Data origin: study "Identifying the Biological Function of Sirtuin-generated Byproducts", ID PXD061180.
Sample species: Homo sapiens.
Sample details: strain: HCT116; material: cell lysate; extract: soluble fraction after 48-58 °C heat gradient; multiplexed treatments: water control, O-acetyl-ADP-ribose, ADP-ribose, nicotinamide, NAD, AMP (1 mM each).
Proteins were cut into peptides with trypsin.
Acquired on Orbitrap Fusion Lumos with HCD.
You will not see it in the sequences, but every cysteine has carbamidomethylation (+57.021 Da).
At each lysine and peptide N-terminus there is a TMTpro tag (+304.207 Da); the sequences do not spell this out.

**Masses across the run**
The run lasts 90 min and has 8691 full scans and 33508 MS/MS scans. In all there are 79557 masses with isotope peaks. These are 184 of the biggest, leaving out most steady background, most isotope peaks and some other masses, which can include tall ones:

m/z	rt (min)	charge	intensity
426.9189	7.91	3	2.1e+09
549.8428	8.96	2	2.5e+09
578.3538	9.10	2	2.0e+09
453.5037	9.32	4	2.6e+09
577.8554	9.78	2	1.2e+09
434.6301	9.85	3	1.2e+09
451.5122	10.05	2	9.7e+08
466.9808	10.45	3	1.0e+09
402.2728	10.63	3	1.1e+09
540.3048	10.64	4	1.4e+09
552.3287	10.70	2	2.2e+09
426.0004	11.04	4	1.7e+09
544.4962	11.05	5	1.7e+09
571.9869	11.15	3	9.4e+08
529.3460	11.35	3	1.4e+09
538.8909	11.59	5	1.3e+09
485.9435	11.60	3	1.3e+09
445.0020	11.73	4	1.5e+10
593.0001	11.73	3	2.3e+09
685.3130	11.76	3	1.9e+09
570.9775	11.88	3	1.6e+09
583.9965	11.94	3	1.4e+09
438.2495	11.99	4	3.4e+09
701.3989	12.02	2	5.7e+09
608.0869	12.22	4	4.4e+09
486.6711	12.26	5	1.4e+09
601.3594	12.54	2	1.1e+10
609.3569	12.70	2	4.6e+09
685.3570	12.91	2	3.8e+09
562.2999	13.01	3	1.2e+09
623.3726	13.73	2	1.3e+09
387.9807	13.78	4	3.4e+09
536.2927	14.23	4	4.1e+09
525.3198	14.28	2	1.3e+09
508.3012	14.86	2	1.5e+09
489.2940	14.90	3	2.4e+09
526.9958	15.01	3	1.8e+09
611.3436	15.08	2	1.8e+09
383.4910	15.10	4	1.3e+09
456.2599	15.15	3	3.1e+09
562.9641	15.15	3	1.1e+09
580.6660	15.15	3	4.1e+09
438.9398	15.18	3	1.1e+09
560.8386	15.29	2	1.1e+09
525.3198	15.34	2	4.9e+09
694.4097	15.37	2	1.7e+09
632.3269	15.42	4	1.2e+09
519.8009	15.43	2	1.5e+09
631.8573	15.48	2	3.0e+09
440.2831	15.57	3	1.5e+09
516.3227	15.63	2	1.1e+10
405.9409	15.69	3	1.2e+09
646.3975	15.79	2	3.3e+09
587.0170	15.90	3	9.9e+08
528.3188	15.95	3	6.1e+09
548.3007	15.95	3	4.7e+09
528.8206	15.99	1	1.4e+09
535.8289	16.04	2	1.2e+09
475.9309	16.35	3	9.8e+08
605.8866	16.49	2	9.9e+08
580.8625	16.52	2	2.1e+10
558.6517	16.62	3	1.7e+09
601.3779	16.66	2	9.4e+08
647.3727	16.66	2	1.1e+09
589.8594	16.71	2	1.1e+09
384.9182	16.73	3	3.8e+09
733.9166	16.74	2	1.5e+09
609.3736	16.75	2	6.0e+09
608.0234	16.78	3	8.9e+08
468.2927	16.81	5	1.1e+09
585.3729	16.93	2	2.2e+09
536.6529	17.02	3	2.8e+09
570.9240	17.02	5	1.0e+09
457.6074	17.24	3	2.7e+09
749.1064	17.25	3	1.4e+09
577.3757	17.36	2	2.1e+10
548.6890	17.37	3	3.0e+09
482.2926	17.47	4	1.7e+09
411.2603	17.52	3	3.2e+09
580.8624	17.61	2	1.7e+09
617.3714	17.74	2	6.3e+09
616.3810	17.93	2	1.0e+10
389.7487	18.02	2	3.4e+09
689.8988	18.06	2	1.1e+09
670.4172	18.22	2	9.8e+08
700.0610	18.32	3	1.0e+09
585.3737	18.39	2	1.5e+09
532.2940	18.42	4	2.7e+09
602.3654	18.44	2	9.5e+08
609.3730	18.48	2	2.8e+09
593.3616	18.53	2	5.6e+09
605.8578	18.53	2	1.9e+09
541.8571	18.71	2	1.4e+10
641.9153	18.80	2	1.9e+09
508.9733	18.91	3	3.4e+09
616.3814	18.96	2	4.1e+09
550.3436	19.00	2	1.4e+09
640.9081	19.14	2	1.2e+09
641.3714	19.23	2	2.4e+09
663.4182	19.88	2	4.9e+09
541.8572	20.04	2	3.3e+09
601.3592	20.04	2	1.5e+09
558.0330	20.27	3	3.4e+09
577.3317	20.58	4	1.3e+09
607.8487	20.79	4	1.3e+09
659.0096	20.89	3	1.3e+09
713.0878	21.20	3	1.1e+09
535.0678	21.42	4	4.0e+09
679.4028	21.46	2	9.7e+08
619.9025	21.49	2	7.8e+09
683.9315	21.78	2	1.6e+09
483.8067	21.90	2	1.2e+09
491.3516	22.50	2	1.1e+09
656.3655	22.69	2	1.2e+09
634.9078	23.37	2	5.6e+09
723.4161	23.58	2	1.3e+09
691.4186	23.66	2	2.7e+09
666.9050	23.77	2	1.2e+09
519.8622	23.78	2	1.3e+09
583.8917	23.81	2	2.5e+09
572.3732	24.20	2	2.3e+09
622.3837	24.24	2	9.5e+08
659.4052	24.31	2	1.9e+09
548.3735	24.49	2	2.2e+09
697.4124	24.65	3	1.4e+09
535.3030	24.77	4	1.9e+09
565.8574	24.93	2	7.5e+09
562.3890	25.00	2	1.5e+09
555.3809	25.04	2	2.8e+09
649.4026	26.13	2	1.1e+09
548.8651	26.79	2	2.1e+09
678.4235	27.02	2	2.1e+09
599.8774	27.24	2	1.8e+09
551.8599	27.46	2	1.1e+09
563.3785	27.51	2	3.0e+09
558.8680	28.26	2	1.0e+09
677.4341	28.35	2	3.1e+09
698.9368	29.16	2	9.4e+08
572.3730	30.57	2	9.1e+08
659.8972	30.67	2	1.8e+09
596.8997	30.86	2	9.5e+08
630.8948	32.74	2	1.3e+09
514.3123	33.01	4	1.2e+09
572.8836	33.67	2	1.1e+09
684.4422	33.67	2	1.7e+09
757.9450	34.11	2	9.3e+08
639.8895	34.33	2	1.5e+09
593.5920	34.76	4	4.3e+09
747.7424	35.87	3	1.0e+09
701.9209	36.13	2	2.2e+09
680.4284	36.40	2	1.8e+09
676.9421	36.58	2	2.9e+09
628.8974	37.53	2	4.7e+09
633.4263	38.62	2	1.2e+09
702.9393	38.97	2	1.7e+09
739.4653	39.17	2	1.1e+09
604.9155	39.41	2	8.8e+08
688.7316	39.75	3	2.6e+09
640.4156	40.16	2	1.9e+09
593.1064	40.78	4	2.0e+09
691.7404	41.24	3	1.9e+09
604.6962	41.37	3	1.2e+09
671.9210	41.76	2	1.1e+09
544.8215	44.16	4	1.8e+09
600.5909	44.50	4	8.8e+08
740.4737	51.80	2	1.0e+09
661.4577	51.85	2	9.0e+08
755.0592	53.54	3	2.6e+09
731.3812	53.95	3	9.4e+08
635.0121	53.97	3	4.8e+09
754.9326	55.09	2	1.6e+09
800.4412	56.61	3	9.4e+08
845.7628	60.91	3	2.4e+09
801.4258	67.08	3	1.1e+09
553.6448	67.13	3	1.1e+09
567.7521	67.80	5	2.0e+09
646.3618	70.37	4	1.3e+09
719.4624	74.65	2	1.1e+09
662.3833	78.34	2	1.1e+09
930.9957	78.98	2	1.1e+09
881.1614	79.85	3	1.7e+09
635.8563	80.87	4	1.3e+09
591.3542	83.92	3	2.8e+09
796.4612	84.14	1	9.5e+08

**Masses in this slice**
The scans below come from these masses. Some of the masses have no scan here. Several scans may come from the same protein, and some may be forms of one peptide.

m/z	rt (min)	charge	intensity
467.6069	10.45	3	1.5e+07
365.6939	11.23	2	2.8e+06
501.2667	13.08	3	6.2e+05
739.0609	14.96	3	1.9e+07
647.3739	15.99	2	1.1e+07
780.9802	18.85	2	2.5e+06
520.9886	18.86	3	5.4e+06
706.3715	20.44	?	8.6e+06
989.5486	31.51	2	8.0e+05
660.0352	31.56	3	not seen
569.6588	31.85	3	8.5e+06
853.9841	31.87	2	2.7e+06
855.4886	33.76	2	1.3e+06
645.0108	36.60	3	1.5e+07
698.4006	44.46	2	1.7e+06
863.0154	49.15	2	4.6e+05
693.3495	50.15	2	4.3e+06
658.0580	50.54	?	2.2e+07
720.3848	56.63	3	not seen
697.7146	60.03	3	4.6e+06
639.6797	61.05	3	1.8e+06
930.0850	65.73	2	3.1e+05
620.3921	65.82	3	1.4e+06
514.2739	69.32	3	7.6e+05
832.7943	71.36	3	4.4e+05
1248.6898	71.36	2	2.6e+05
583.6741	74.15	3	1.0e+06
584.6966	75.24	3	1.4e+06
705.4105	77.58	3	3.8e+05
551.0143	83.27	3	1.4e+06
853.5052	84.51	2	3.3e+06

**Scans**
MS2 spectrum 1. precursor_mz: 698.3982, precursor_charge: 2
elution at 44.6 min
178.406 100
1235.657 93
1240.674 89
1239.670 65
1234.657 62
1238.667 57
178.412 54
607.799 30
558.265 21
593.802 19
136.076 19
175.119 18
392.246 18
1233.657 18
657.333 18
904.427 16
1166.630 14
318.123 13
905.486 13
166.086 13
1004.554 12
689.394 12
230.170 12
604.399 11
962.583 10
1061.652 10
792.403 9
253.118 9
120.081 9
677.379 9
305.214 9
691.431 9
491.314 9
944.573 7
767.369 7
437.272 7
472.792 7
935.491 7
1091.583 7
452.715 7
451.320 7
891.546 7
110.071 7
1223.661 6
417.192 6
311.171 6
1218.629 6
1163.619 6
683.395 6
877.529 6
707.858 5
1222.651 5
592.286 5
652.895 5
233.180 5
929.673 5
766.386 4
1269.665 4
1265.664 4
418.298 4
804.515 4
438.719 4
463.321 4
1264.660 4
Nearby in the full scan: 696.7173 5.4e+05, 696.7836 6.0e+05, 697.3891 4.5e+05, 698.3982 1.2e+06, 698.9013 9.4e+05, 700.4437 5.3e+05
Interpretation: SVLSLSAVCR
Est. probability: 0.99
Alternative assignments: n/a
Protein: F-box only protein 7 (FBXO7, Q9Y3I1)
Annotated peaks: {"175.12": "y1", "305.21": "intact tag", "318.12": "y2-NH3", "392.25": "b1", "417.19": "y3-NH3", "463.32": "a2", "491.31": "b2", "592.29": "y5", "604.40": "b3", "689.39": "p-H2O++", "691.43": "b4", "792.40": "y7", "804.52": "b5", "891.55": "b6", "905.49": "y8", "944.57": "b7-H2O", "962.58": "b7", "1004.55": "y9", "1061.65": "b8"}

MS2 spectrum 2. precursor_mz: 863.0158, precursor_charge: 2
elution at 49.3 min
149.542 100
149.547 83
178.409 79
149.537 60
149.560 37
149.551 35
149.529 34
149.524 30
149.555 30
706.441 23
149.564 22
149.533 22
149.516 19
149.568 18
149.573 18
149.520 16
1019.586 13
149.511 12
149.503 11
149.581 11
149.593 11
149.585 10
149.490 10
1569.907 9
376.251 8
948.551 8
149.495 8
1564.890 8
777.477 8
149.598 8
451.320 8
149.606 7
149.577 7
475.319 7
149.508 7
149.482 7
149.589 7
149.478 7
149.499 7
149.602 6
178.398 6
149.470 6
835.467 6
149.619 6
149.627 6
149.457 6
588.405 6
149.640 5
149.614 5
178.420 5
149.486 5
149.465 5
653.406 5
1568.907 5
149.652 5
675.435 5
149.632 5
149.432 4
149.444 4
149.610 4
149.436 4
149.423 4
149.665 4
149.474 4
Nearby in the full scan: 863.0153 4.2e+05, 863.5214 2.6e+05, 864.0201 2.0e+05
Interpretation: AVLSCIAPSAK
Est. probability: 0.90
Alternative assignments: n/a
Protein: Condensin complex subunit 3 (NCAPG, Q9BPX3)
Annotated peaks: {"376.25": "b1", "451.32": "y1", "475.32": "b2", "588.41": "b3", "675.44": "b4", "706.44": "y4", "777.48": "y5", "835.47": "b5", "948.55": "b6", "1019.59": "b7"}

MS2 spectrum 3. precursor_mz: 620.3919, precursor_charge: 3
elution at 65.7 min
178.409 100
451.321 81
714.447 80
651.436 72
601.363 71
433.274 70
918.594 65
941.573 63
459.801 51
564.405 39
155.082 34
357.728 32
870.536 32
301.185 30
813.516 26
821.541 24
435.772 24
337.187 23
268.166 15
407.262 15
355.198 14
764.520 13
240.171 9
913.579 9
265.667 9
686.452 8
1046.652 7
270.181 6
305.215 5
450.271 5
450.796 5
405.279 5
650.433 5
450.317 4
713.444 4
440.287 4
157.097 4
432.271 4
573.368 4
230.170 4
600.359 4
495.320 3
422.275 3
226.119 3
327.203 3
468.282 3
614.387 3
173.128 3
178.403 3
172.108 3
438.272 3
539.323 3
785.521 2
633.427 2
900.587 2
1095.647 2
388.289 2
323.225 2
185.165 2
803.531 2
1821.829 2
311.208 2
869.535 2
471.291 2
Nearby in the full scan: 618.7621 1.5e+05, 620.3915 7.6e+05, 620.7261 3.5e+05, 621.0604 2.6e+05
Interpretation: QPALVGAPGLSIK
Est. probability: 0.99
Alternative assignments: n/a
Protein: Max-binding protein MNT (MNT, Q99583)
Annotated peaks: {"155.08": "internal-PG", "157.10": "internal-VG", "226.12": "internal-GAP", "268.17": "internal-PGL", "270.18": "internal-LVG", "305.22": "intact tag", "355.20": "internal-PGLS", "405.28": "a1", "433.27": "b1", "438.27": "internal-PALVG", "450.80": "y6-H2O++", "451.32": "y1", "459.80": "y6++", "468.28": "internal-PGLSI", "495.32": "y7++", "564.41": "y2", "573.37": "y9++", "601.36": "b3", "614.39": "p-H2O+++", "633.43": "y3-H2O", "651.44": "y3", "686.45": "a4", "714.45": "b4", "764.52": "y4", "785.52": "a5", "803.53": "y5-H2O", "813.52": "b5", "821.54": "y5", "870.54": "b6", "900.59": "y6-H2O", "913.58": "a7", "918.59": "y6", "941.57": "b7", "1046.65": "y8", "1095.65": "b9"}

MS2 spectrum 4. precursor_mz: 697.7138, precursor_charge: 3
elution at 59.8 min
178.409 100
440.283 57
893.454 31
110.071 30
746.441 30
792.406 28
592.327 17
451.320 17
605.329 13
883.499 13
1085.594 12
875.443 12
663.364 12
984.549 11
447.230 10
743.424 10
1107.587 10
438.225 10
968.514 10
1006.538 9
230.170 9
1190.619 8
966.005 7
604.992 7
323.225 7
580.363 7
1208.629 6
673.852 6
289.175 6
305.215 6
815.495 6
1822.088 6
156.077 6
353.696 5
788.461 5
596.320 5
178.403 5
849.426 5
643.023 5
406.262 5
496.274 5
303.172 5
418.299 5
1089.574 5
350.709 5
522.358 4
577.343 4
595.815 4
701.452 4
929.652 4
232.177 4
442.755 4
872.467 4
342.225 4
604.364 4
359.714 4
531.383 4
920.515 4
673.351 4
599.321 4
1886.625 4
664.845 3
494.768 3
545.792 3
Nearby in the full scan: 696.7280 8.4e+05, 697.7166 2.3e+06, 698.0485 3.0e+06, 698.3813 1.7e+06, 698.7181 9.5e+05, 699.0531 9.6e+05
Interpretation: no reliable match

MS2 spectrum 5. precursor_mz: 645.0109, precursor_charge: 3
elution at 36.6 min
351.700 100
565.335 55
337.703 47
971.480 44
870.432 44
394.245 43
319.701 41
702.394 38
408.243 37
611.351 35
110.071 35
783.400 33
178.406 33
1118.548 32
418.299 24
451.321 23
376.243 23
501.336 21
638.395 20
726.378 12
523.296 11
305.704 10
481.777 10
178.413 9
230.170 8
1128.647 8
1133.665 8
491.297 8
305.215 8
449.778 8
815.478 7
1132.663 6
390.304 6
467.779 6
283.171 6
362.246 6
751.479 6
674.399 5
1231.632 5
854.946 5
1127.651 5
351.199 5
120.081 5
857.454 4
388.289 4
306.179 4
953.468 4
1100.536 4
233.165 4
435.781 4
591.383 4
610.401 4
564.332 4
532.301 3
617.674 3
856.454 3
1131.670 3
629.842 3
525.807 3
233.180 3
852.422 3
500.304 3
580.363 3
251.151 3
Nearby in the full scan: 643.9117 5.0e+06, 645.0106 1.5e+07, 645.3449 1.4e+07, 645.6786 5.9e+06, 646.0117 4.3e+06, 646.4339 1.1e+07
Interpretation: LM[Oxidation]HLFTSGDCK
Est. probability: 0.99
Alternative assignments: n/a
Protein: Gem-associated protein 6 (GEMIN6, Q8WXD5)
Annotated peaks: {"110.07": "imm H", "120.08": "imm F", "251.15": "internal-HL", "305.22": "intact tag", "306.18": "y2++", "351.70": "b3++", "390.30": "a1", "408.24": "b4++", "418.30": "b1", "451.32": "y1", "481.78": "b5++", "501.34": "b2-CH4SO", "523.30": "b6-H2O++", "532.30": "b6++", "565.34": "b2", "611.35": "y2", "638.40": "b3-CH4SO", "674.40": "a3", "702.39": "b3", "726.38": "y3", "751.48": "b4-CH4SO", "783.40": "y4", "815.48": "b4", "852.42": "y5-H2O", "870.43": "y5", "953.47": "y6-H2O", "971.48": "y6", "1100.54": "y7-H2O", "1118.55": "y7", "1231.63": "y8"}

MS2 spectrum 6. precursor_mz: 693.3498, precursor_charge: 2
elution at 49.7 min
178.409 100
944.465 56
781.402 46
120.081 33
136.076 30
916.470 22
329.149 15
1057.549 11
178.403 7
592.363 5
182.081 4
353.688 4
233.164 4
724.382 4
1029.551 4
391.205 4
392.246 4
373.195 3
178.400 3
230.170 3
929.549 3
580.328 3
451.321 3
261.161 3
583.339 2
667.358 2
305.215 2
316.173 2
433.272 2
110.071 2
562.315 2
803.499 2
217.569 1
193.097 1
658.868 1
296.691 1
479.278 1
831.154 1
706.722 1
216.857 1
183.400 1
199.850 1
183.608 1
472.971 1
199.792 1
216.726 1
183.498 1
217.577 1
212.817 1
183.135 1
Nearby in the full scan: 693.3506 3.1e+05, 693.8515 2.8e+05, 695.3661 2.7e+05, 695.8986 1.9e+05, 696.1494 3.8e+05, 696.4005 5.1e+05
Interpretation: SSTSGGYIFY
Est. probability: 0.99
Alternative assignments: n/a
Protein: CD44 antigen (CD44, P16070)
Annotated peaks: {"120.08": "imm F", "136.08": "imm Y", "182.08": "y1", "233.16": "internal-IF-CO", "261.16": "internal-IF", "305.22": "intact tag", "329.15": "y2", "392.25": "b1", "479.28": "b2", "562.32": "b3-H2O", "580.33": "b3", "667.36": "b4", "724.38": "b5", "781.40": "b6", "916.47": "a7", "944.47": "b7", "1029.55": "a8", "1057.55": "b8"}

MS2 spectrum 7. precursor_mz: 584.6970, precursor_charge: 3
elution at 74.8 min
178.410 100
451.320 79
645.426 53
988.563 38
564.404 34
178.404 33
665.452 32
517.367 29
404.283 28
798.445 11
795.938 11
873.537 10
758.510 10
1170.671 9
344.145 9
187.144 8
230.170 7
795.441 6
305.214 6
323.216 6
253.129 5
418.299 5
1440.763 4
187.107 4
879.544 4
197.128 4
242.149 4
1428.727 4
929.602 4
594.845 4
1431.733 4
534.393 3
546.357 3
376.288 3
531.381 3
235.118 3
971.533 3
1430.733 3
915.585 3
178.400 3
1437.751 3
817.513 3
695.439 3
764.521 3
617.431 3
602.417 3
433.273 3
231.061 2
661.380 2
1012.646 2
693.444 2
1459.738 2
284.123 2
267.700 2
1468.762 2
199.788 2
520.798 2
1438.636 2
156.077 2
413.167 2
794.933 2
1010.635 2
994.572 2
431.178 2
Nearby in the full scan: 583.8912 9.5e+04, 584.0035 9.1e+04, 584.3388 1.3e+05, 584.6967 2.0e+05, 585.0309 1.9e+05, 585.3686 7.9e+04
Interpretation: VLQIDDVTIK
Est. probability: 0.99
Alternative assignments: n/a
Protein: Condensin complex subunit 3 (NCAPG, Q9BPX3)
Annotated peaks: {"231.06": "internal-DD", "242.15": "internal-LQ", "305.21": "intact tag", "344.15": "internal-IDD", "376.29": "a1", "404.28": "b1", "431.18": "internal-DDVT", "451.32": "y1", "517.37": "b2", "564.40": "y2", "617.43": "a3", "645.43": "b3", "665.45": "y3", "758.51": "b4", "764.52": "y4", "873.54": "b5", "879.54": "y5", "971.53": "b6-NH3", "988.56": "b6", "994.57": "y6", "1170.67": "b8-H2O"}

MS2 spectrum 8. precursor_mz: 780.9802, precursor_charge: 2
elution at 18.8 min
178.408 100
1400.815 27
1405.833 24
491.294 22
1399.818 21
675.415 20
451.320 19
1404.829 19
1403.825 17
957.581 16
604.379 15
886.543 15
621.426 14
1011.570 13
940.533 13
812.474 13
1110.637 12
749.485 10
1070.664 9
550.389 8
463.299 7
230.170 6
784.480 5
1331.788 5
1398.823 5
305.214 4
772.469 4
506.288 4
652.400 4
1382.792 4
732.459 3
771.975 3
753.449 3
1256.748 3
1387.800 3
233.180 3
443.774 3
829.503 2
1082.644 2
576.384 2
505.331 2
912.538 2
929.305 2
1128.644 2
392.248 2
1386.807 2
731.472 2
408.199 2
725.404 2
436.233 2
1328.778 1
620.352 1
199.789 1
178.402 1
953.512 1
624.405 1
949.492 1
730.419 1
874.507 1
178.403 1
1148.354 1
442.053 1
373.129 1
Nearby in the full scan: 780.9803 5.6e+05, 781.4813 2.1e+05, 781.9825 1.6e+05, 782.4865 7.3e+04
Interpretation: WIAHQAVK
Est. probability: 0.99
Alternative assignments: n/a
Protein: N-acetyl-D-glucosamine kinase (NAGK, Q9UJ70)
Annotated peaks: {"305.21": "intact tag", "408.20": "internal-AHQA", "436.23": "internal-HQAV", "443.77": "y5++", "451.32": "y1", "463.30": "a1", "491.29": "b1", "506.29": "b6++", "550.39": "y2", "576.38": "a2", "604.38": "b2", "621.43": "y3", "675.42": "b3", "731.47": "y4-H2O", "732.46": "y4-NH3", "749.49": "y4", "771.98": "p-H2O++", "772.47": "p-NH3++", "784.48": "a4", "812.47": "b4", "886.54": "y5", "912.54": "a5", "940.53": "b5", "957.58": "y6", "1011.57": "b6", "1070.66": "y7", "1082.64": "a7", "1110.64": "b7"}

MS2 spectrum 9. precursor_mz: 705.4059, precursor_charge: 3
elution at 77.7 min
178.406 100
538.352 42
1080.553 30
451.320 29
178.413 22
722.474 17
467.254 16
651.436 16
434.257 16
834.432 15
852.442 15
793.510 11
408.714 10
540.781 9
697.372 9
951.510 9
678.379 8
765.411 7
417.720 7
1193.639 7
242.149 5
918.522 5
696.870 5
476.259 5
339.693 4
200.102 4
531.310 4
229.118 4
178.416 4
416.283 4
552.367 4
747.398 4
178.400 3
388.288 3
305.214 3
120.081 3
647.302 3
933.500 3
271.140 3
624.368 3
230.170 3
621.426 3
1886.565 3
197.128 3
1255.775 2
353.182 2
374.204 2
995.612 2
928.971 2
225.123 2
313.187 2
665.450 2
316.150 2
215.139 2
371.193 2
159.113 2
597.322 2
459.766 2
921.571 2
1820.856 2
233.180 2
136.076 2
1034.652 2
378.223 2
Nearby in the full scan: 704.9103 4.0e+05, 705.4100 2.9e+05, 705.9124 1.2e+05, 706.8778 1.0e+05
Interpretation: AVEDDVFIPLYPK
Est. probability: 0.90
Alternative assignments: n/a
Protein: Intron Large complex component GCFC2 (GCFC2, P16383)
Annotated peaks: {"120.08": "imm F", "136.08": "imm Y", "305.21": "intact tag", "451.32": "y1", "921.57": "y5", "1034.65": "y6", "1080.55": "b7", "1193.64": "b8"}

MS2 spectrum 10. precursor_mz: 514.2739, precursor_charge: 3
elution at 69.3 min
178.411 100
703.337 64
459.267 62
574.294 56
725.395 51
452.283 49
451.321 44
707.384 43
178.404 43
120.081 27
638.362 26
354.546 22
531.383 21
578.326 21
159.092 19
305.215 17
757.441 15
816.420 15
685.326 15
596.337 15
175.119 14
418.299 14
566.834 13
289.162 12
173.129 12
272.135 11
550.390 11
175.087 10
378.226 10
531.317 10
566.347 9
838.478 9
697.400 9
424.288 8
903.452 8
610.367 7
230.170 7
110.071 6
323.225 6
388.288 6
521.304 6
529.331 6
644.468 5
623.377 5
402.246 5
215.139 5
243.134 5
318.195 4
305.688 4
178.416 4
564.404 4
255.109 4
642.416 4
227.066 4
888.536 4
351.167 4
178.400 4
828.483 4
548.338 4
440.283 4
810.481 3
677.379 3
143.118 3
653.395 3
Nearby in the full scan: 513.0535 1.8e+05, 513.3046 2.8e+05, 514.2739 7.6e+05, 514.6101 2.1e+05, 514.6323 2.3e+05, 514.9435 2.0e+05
Interpretation: FWSLEDGLNR
Est. probability: 0.99
Alternative assignments: n/a
Protein: Tudor-interacting repair regulator protein (NUDT16L1, Q9BRJ7)
Annotated peaks: {"120.08": "imm F", "159.09": "imm W", "175.12": "y1", "215.14": "internal-LE-CO", "243.13": "internal-LE", "272.14": "y2-NH3", "289.16": "y2", "305.22": "intact tag", "402.25": "y3", "424.29": "a1", "452.28": "b1", "459.27": "y4", "574.29": "y5", "610.37": "a2", "638.36": "b2", "685.33": "y6-H2O", "697.40": "a3", "703.34": "y6", "707.38": "b3-H2O", "725.40": "b3", "810.48": "a4", "816.42": "y7", "838.48": "b4", "903.45": "y8"}

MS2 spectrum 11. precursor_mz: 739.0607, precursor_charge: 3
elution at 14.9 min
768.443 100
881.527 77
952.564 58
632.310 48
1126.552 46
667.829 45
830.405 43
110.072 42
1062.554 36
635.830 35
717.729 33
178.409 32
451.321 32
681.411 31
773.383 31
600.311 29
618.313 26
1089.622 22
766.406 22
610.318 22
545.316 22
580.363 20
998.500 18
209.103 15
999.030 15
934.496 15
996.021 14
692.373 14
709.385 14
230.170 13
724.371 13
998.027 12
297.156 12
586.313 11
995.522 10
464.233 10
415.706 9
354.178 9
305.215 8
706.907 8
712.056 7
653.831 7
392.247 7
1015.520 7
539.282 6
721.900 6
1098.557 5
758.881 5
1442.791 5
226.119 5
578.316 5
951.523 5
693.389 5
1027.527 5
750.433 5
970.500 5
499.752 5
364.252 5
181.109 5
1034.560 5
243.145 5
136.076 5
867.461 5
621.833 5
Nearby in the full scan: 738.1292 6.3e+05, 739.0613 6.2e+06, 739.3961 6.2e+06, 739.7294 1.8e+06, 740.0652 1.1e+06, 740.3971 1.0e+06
Interpretation: no reliable match

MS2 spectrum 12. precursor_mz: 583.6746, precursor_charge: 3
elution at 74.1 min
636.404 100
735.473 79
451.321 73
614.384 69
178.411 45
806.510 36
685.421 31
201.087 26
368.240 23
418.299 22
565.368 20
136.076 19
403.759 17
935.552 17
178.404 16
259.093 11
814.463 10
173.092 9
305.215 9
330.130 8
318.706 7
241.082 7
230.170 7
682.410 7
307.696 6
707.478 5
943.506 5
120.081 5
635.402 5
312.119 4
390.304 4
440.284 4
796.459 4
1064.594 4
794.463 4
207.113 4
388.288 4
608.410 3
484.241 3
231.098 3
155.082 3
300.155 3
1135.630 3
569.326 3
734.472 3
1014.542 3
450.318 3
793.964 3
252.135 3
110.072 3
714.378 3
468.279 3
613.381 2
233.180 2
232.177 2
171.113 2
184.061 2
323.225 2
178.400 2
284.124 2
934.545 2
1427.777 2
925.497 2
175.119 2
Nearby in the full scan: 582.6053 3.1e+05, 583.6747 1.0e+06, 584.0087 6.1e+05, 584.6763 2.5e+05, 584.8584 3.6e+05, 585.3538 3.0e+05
Interpretation: IFAVAEEAYK
Est. probability: 0.99
Alternative assignments: n/a
Protein: Unconventional myosin-Va (MYO5A, Q9Y4I1) (or a close relative)
Annotated peaks: {"120.08": "imm F", "136.08": "imm Y", "171.11": "internal-AV", "173.09": "internal-AE-CO", "201.09": "internal-AE", "231.10": "internal-EE-CO", "241.08": "internal-EE-H2O", "259.09": "internal-EE", "300.16": "internal-VAE", "305.22": "intact tag", "307.70": "y2++", "312.12": "internal-AEE-H2O", "330.13": "internal-AEE", "390.30": "a1", "418.30": "b1", "451.32": "y1", "565.37": "b2", "608.41": "a3", "614.38": "y2", "636.40": "b3", "685.42": "y3", "707.48": "a4", "735.47": "b4", "796.46": "y4-H2O", "806.51": "b5", "814.46": "y4", "925.50": "y5-H2O", "935.55": "b6", "943.51": "y5", "1014.54": "y6", "1064.59": "b7", "1135.63": "b8"}

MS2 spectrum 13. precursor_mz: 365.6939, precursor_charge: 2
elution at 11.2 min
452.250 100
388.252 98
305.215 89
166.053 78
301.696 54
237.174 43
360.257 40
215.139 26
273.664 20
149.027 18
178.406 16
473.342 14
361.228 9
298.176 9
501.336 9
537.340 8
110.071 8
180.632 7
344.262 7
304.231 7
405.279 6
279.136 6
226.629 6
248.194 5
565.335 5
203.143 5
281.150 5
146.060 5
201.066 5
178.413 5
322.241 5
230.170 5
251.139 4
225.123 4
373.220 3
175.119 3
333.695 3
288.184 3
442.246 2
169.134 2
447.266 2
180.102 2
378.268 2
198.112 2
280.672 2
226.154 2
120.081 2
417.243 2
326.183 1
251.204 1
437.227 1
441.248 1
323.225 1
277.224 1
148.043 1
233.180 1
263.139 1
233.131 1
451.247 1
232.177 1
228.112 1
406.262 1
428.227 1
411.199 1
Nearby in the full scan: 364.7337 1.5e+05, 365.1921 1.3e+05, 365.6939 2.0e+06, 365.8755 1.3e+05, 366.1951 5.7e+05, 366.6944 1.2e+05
Interpretation: no reliable match

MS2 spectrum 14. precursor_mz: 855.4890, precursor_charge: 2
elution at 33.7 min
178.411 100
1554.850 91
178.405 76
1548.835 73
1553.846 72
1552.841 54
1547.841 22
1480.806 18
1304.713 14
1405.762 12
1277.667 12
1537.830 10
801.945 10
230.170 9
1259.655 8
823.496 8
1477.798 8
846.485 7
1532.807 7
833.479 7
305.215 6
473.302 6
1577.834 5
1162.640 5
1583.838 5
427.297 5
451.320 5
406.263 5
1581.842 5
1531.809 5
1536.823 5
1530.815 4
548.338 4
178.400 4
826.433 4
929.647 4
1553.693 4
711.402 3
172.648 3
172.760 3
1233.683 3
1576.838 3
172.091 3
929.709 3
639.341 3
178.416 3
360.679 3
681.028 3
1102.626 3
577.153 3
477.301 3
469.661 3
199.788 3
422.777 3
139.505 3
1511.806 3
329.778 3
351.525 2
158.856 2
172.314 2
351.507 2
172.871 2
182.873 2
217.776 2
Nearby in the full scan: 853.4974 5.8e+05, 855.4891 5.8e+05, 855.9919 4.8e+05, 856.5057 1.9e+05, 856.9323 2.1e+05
Interpretation: no reliable match

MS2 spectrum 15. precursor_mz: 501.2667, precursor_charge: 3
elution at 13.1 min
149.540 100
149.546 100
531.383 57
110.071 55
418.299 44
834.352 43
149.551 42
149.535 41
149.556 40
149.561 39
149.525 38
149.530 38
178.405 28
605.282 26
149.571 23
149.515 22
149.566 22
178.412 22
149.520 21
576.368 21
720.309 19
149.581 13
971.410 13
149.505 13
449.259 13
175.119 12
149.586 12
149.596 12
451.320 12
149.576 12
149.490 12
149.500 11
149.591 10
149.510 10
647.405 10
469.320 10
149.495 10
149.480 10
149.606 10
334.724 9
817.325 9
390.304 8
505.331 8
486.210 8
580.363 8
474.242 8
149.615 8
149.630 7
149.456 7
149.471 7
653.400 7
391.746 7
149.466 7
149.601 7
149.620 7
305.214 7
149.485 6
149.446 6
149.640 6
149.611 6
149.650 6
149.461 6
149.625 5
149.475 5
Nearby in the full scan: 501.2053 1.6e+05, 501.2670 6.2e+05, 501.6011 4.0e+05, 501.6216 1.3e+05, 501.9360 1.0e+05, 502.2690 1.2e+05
Interpretation: LLHNDMNNAR
Est. probability: 0.99
Alternative assignments: n/a
Protein: COP9 signalosome complex subunit 8 (COPS8, Q99627)
Annotated peaks: {"110.07": "imm H", "175.12": "y1", "305.21": "intact tag", "334.72": "b3++", "390.30": "a1", "391.75": "b4++", "418.30": "b1", "449.26": "b5++", "474.24": "y4", "486.21": "y8++", "531.38": "b2", "605.28": "y5", "720.31": "y6", "817.33": "y7-NH3", "834.35": "y7", "971.41": "y8"}

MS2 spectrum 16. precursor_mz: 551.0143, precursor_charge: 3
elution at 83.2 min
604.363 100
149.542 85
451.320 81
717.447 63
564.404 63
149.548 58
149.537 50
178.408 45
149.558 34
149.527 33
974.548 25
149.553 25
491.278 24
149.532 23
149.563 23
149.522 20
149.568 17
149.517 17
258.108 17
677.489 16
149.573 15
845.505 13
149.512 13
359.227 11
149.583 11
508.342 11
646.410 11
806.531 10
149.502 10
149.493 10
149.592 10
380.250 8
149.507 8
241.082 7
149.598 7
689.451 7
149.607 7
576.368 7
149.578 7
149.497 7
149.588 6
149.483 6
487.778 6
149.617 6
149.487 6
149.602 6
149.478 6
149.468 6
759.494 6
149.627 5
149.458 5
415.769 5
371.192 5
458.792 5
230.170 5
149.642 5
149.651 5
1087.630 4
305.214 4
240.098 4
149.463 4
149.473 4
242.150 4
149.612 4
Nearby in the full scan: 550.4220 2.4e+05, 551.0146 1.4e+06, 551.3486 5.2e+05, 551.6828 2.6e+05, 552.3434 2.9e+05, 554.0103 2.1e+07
Interpretation: GELIQELIK
Est. probability: 0.99
Alternative assignments: n/a
Protein: Phosphatidate phosphatase LPIN3 (LPIN3, Q9BQK8)
Annotated peaks: {"305.21": "intact tag", "371.19": "internal-IQE", "451.32": "y1", "458.79": "y5-H2O++", "491.28": "b2", "564.40": "y2", "576.37": "a3", "604.36": "b3", "677.49": "y3", "689.45": "a4", "717.45": "b4", "806.53": "y4", "845.51": "b5", "974.55": "b6", "1087.63": "b7"}

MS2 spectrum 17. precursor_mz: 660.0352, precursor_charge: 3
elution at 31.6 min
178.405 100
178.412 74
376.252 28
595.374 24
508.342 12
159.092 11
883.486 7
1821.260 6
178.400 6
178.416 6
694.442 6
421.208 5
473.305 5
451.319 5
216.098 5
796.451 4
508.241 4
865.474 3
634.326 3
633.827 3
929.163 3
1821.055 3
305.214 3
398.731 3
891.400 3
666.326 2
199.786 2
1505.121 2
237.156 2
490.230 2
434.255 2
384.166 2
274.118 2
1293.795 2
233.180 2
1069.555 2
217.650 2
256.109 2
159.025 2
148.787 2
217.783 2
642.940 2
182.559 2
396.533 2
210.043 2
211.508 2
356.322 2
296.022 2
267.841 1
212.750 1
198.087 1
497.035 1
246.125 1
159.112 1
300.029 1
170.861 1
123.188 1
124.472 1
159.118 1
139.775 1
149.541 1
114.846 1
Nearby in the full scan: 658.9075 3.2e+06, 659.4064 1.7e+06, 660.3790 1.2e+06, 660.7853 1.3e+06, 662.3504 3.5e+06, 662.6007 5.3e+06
Interpretation: APPPESWNTVSGK
Est. probability: 0.99
Alternative assignments: n/a
Protein: OTU domain-containing protein 4 (OTUD4, Q01804)
Annotated peaks: {"159.09": "imm W", "217.65": "y1-NH3++", "305.21": "intact tag", "376.25": "b1", "421.21": "internal-PPPE", "451.32": "y1", "473.31": "b2", "508.24": "internal-PPPES", "508.34": "y2", "595.37": "y3", "694.44": "y4", "796.45": "b5", "865.47": "b6-H2O", "883.49": "b6", "1069.56": "b7"}

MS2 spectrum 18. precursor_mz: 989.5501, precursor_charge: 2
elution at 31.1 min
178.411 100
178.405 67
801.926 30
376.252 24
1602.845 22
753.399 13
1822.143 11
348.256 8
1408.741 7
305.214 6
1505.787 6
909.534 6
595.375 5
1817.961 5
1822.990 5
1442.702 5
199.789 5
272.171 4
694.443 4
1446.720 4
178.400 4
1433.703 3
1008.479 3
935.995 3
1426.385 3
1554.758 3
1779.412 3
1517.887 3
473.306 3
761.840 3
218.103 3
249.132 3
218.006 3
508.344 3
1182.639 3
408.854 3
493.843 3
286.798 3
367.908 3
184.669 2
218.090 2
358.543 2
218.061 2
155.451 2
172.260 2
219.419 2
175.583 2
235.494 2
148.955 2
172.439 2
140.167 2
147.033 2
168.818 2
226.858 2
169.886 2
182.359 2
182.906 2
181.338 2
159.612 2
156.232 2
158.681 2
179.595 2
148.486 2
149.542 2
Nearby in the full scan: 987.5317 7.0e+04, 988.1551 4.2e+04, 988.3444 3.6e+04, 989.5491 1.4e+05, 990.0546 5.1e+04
Same neutral mass as scan 17, in a different charge state and at about the same time. Recurring here: scan 17's b1, b2, y2, y3 and y4.
Interpretation: APPPESWNTVSGK
Est. probability: 0.99
Alternative assignments: n/a
Protein: OTU domain-containing protein 4 (OTUD4, Q01804)
Annotated peaks: {"305.21": "intact tag", "348.26": "a1", "376.25": "b1", "473.31": "b2", "508.34": "y2", "595.38": "y3", "694.44": "y4", "753.40": "y11++", "801.93": "y12++", "909.53": "y6", "1182.64": "y8", "1408.74": "y10", "1505.79": "y11", "1602.85": "y12"}

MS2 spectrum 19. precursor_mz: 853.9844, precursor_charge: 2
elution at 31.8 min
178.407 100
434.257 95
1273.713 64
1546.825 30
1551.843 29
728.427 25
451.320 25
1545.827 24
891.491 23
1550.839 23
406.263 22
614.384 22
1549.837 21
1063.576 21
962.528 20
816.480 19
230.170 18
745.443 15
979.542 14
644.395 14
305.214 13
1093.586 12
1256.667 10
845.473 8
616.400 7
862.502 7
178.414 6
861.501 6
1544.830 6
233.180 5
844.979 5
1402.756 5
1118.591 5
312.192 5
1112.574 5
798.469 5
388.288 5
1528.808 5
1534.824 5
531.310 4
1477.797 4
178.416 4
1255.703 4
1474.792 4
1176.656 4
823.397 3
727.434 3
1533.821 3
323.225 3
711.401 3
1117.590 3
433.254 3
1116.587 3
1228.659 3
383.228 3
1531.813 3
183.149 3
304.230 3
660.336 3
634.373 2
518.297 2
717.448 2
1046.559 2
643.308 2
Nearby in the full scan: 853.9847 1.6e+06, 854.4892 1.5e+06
Interpretation: EPLTAYNYK
Est. probability: 0.99
Alternative assignments: n/a
Protein: Multiple inositol polyphosphate phosphatase 1 (MINPP1, Q9UNW1)
Annotated peaks: {"305.21": "intact tag", "312.19": "internal-PLT", "383.23": "internal-PLTA", "406.26": "a1", "434.26": "b1", "451.32": "y1", "531.31": "b2", "614.38": "y2", "616.40": "a3", "644.40": "b3", "660.34": "internal-PLTAYN", "711.40": "y3-NH3", "717.45": "a4", "727.43": "b4-H2O", "728.43": "y3", "745.44": "b4", "798.47": "b5-H2O", "816.48": "b5", "844.98": "p-H2O++", "845.47": "p-NH3++", "891.49": "y4", "962.53": "y5", "979.54": "b6", "1046.56": "y6-NH3", "1063.58": "y6", "1093.59": "b7", "1176.66": "y7", "1255.70": "y8-H2O", "1273.71": "y8"}

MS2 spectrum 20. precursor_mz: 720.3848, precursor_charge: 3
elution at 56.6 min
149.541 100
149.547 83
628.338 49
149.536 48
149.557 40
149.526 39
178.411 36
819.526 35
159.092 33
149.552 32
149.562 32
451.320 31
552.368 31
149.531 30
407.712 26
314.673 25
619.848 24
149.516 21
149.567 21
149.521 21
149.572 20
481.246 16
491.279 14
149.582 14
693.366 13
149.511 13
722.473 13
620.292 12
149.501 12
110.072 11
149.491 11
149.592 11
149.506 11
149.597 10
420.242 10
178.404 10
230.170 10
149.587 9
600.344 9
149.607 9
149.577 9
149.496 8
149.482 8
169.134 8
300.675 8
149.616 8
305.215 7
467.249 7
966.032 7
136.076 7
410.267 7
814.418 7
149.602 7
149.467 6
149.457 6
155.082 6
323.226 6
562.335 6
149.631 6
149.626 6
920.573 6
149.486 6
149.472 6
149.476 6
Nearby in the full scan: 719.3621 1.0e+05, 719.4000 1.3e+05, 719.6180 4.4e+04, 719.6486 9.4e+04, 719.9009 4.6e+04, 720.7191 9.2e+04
Interpretation: DAHWFYDTPGITK
Est. probability: 0.99
Alternative assignments: n/a
Protein: Nitric oxide-associated protein 1 (NOA1, Q8NC60)
Annotated peaks: {"110.07": "imm H", "136.08": "imm Y", "159.09": "imm W", "305.22": "intact tag", "314.67": "b3++", "407.71": "b4++", "410.27": "y5++", "420.24": "b1", "451.32": "y1", "481.25": "b5++", "491.28": "b2", "552.37": "y2", "600.34": "a3", "620.29": "b7++", "628.34": "b3", "722.47": "y4", "814.42": "b4", "819.53": "y5", "920.57": "y6"}

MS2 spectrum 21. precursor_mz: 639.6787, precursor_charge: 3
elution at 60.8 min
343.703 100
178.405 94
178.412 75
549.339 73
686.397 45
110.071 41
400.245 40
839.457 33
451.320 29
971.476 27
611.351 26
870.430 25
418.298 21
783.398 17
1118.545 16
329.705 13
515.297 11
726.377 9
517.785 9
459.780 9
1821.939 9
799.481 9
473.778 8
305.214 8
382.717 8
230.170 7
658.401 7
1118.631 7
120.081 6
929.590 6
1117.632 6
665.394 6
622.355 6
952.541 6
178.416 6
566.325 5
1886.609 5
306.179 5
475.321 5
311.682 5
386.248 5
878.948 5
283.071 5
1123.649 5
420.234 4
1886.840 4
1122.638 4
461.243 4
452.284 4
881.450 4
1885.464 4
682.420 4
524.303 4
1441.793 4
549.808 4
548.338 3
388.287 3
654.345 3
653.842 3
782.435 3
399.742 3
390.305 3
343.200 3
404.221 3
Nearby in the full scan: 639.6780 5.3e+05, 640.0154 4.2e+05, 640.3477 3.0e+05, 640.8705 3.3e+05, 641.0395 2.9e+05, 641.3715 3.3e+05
Against scan 5, this peptide measures about 16.00 Da lighter. Recurring here: that scan's y1, y2, y2++, y3, y4, y5, y6 and y7. Moved by the same mass, divided by the ion's charge: that scan's b2 to 549.34, b3 to 686.40, b3++ to 343.70, b4 to 799.48, b4++ to 400.25.
Interpretation: LMHLFTSGDCK
Est. probability: 0.99
Alternative assignments: n/a
Protein: Gem-associated protein 6 (GEMIN6, Q8WXD5)
Annotated peaks: {"110.07": "imm H", "120.08": "imm F", "305.21": "intact tag", "306.18": "y2++", "343.70": "b3++", "390.31": "a1", "400.25": "b4++", "418.30": "b1", "451.32": "y1", "473.78": "b5++", "515.30": "b6-H2O++", "524.30": "b6++", "549.34": "b2", "611.35": "y2", "653.84": "b9++", "654.35": "b9++ iso1", "658.40": "a3", "686.40": "b3", "726.38": "y3", "783.40": "y4", "799.48": "b4", "870.43": "y5", "971.48": "y6", "1118.55": "y7"}

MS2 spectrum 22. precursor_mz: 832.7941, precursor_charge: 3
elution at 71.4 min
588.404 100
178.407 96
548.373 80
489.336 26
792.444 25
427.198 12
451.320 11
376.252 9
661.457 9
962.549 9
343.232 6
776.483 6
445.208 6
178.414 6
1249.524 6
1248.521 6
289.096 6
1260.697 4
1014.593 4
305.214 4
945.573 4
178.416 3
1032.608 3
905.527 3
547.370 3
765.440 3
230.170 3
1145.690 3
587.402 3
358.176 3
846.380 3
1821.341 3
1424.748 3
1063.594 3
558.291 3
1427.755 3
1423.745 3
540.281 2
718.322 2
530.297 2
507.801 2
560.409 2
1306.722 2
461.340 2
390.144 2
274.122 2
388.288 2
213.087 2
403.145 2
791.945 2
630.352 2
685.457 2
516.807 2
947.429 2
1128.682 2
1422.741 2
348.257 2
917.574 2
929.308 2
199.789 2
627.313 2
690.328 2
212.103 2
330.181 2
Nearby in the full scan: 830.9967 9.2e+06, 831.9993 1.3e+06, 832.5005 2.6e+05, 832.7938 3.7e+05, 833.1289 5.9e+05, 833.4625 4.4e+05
Interpretation: AIVPPYSLCQTGEDLPK
Est. probability: 0.99
Alternative assignments: n/a
Protein: OTU domain-containing protein 4 (OTUD4, Q01804)
Annotated peaks: {"274.12": "internal-LC", "289.10": "internal-CQ", "305.21": "intact tag", "348.26": "a1", "358.18": "internal-PPY", "376.25": "b1", "390.14": "internal-CQT", "403.15": "internal-TGED", "445.21": "internal-PPYS", "451.32": "y1", "461.34": "a2", "489.34": "b2", "548.37": "y2", "558.29": "internal-PPYSL", "560.41": "a3", "588.40": "b3", "661.46": "y3", "685.46": "b4", "718.32": "internal-PPYSLC", "776.48": "y4", "905.53": "y5", "917.57": "a6", "945.57": "b6", "962.55": "y6", "1014.59": "b7-H2O", "1032.61": "b7", "1063.59": "y7", "1145.69": "b8"}

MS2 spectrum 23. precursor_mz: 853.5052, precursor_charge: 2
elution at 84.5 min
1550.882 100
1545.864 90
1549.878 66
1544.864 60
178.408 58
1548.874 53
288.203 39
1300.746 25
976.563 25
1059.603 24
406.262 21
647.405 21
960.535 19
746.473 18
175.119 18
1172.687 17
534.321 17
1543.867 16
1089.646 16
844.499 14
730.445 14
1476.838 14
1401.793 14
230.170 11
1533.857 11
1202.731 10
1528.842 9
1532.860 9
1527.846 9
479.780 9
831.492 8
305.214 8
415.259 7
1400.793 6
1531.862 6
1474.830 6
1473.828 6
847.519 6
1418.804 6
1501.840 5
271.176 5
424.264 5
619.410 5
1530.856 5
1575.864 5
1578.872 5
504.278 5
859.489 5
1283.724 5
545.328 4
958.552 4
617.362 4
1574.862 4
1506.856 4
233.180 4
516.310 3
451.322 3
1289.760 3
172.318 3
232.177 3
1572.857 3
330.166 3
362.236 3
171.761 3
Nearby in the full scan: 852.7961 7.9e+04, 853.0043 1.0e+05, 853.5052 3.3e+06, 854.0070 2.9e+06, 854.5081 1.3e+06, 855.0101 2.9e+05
Interpretation: TQIVTEIISEIR
Est. probability: 0.99
Alternative assignments: n/a
Protein: Condensin complex subunit 3 (NCAPG, Q9BPX3)
Annotated peaks: {"175.12": "y1", "271.18": "y2-NH3", "288.20": "y2", "305.21": "intact tag", "330.17": "internal-VTE", "406.26": "b1", "504.28": "y4", "516.31": "b2-H2O", "534.32": "b2", "617.36": "y5", "619.41": "a3", "647.41": "b3", "730.45": "y6", "746.47": "b4", "844.50": "p-H2O++", "847.52": "b5", "859.49": "y7", "958.55": "b6-H2O", "960.54": "y8", "976.56": "b6", "1059.60": "y9", "1089.65": "b7", "1172.69": "y10", "1202.73": "b8", "1283.72": "y11-NH3", "1289.76": "b9", "1300.75": "y11", "1400.79": "b10-H2O", "1418.80": "b10"}

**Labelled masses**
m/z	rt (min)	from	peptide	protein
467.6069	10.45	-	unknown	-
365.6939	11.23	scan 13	unknown	-
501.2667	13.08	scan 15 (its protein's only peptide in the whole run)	LLHNDMNNAR	COPS8 (rests on one peptide)
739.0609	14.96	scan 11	unknown	-
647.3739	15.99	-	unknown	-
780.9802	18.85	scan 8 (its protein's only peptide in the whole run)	WIAHQAVK	NAGK (rests on one peptide)
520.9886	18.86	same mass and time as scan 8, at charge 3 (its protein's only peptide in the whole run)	WIAHQAVK	NAGK (rests on one peptide)
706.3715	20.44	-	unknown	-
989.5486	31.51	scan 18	APPPESWNTVSGK	OTUD4
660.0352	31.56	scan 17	APPPESWNTVSGK	OTUD4
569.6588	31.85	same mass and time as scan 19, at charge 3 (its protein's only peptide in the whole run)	EPLTAYNYK	MINPP1 (rests on one peptide)
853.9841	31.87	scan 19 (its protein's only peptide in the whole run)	EPLTAYNYK	MINPP1 (rests on one peptide)
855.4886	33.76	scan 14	unknown	-
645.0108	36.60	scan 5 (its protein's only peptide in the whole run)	LM[Oxidation]HLFTSGDCK	GEMIN6 (rests on one peptide)
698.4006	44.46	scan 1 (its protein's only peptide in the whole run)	SVLSLSAVCR	FBXO7 (rests on one peptide)
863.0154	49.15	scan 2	AVLSCIAPSAK	NCAPG
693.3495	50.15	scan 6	SSTSGGYIFY	CD44
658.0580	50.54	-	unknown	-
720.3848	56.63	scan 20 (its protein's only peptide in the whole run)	DAHWFYDTPGITK	NOA1 (rests on one peptide)
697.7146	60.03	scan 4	unknown	-
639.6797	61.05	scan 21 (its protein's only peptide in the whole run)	LMHLFTSGDCK	GEMIN6 (rests on one peptide)
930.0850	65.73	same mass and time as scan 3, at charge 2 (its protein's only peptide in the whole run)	QPALVGAPGLSIK	MNT (rests on one peptide)
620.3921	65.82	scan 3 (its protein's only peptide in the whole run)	QPALVGAPGLSIK	MNT (rests on one peptide)
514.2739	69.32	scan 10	FWSLEDGLNR	NUDT16L1
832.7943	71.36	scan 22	AIVPPYSLCQTGEDLPK	OTUD4
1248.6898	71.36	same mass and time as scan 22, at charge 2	AIVPPYSLCQTGEDLPK	OTUD4
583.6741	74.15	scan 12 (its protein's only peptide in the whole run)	IFAVAEEAYK	MYO5A (or a close relative) (rests on one peptide)
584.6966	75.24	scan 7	VLQIDDVTIK	NCAPG
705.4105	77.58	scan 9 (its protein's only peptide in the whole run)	AVEDDVFIPLYPK	GCFC2 (rests on one peptide)
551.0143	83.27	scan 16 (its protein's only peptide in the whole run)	GELIQELIK	LPIN3 (rests on one peptide)
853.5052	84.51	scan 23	TQIVTEIISEIR	NCAPG

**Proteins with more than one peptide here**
- Scans 2, 7 and 23: 3 peptides of Condensin complex subunit 3 (NCAPG, Q9BPX3). These scans cover residues 198-208, 459-470 and 629-638 of its 1015 residues.
- Scans 17, 18 and 22: 2 peptides of OTU domain-containing protein 4 (OTUD4, Q01804). These scans cover residues 331-343 and 678-694 of its 1114 residues.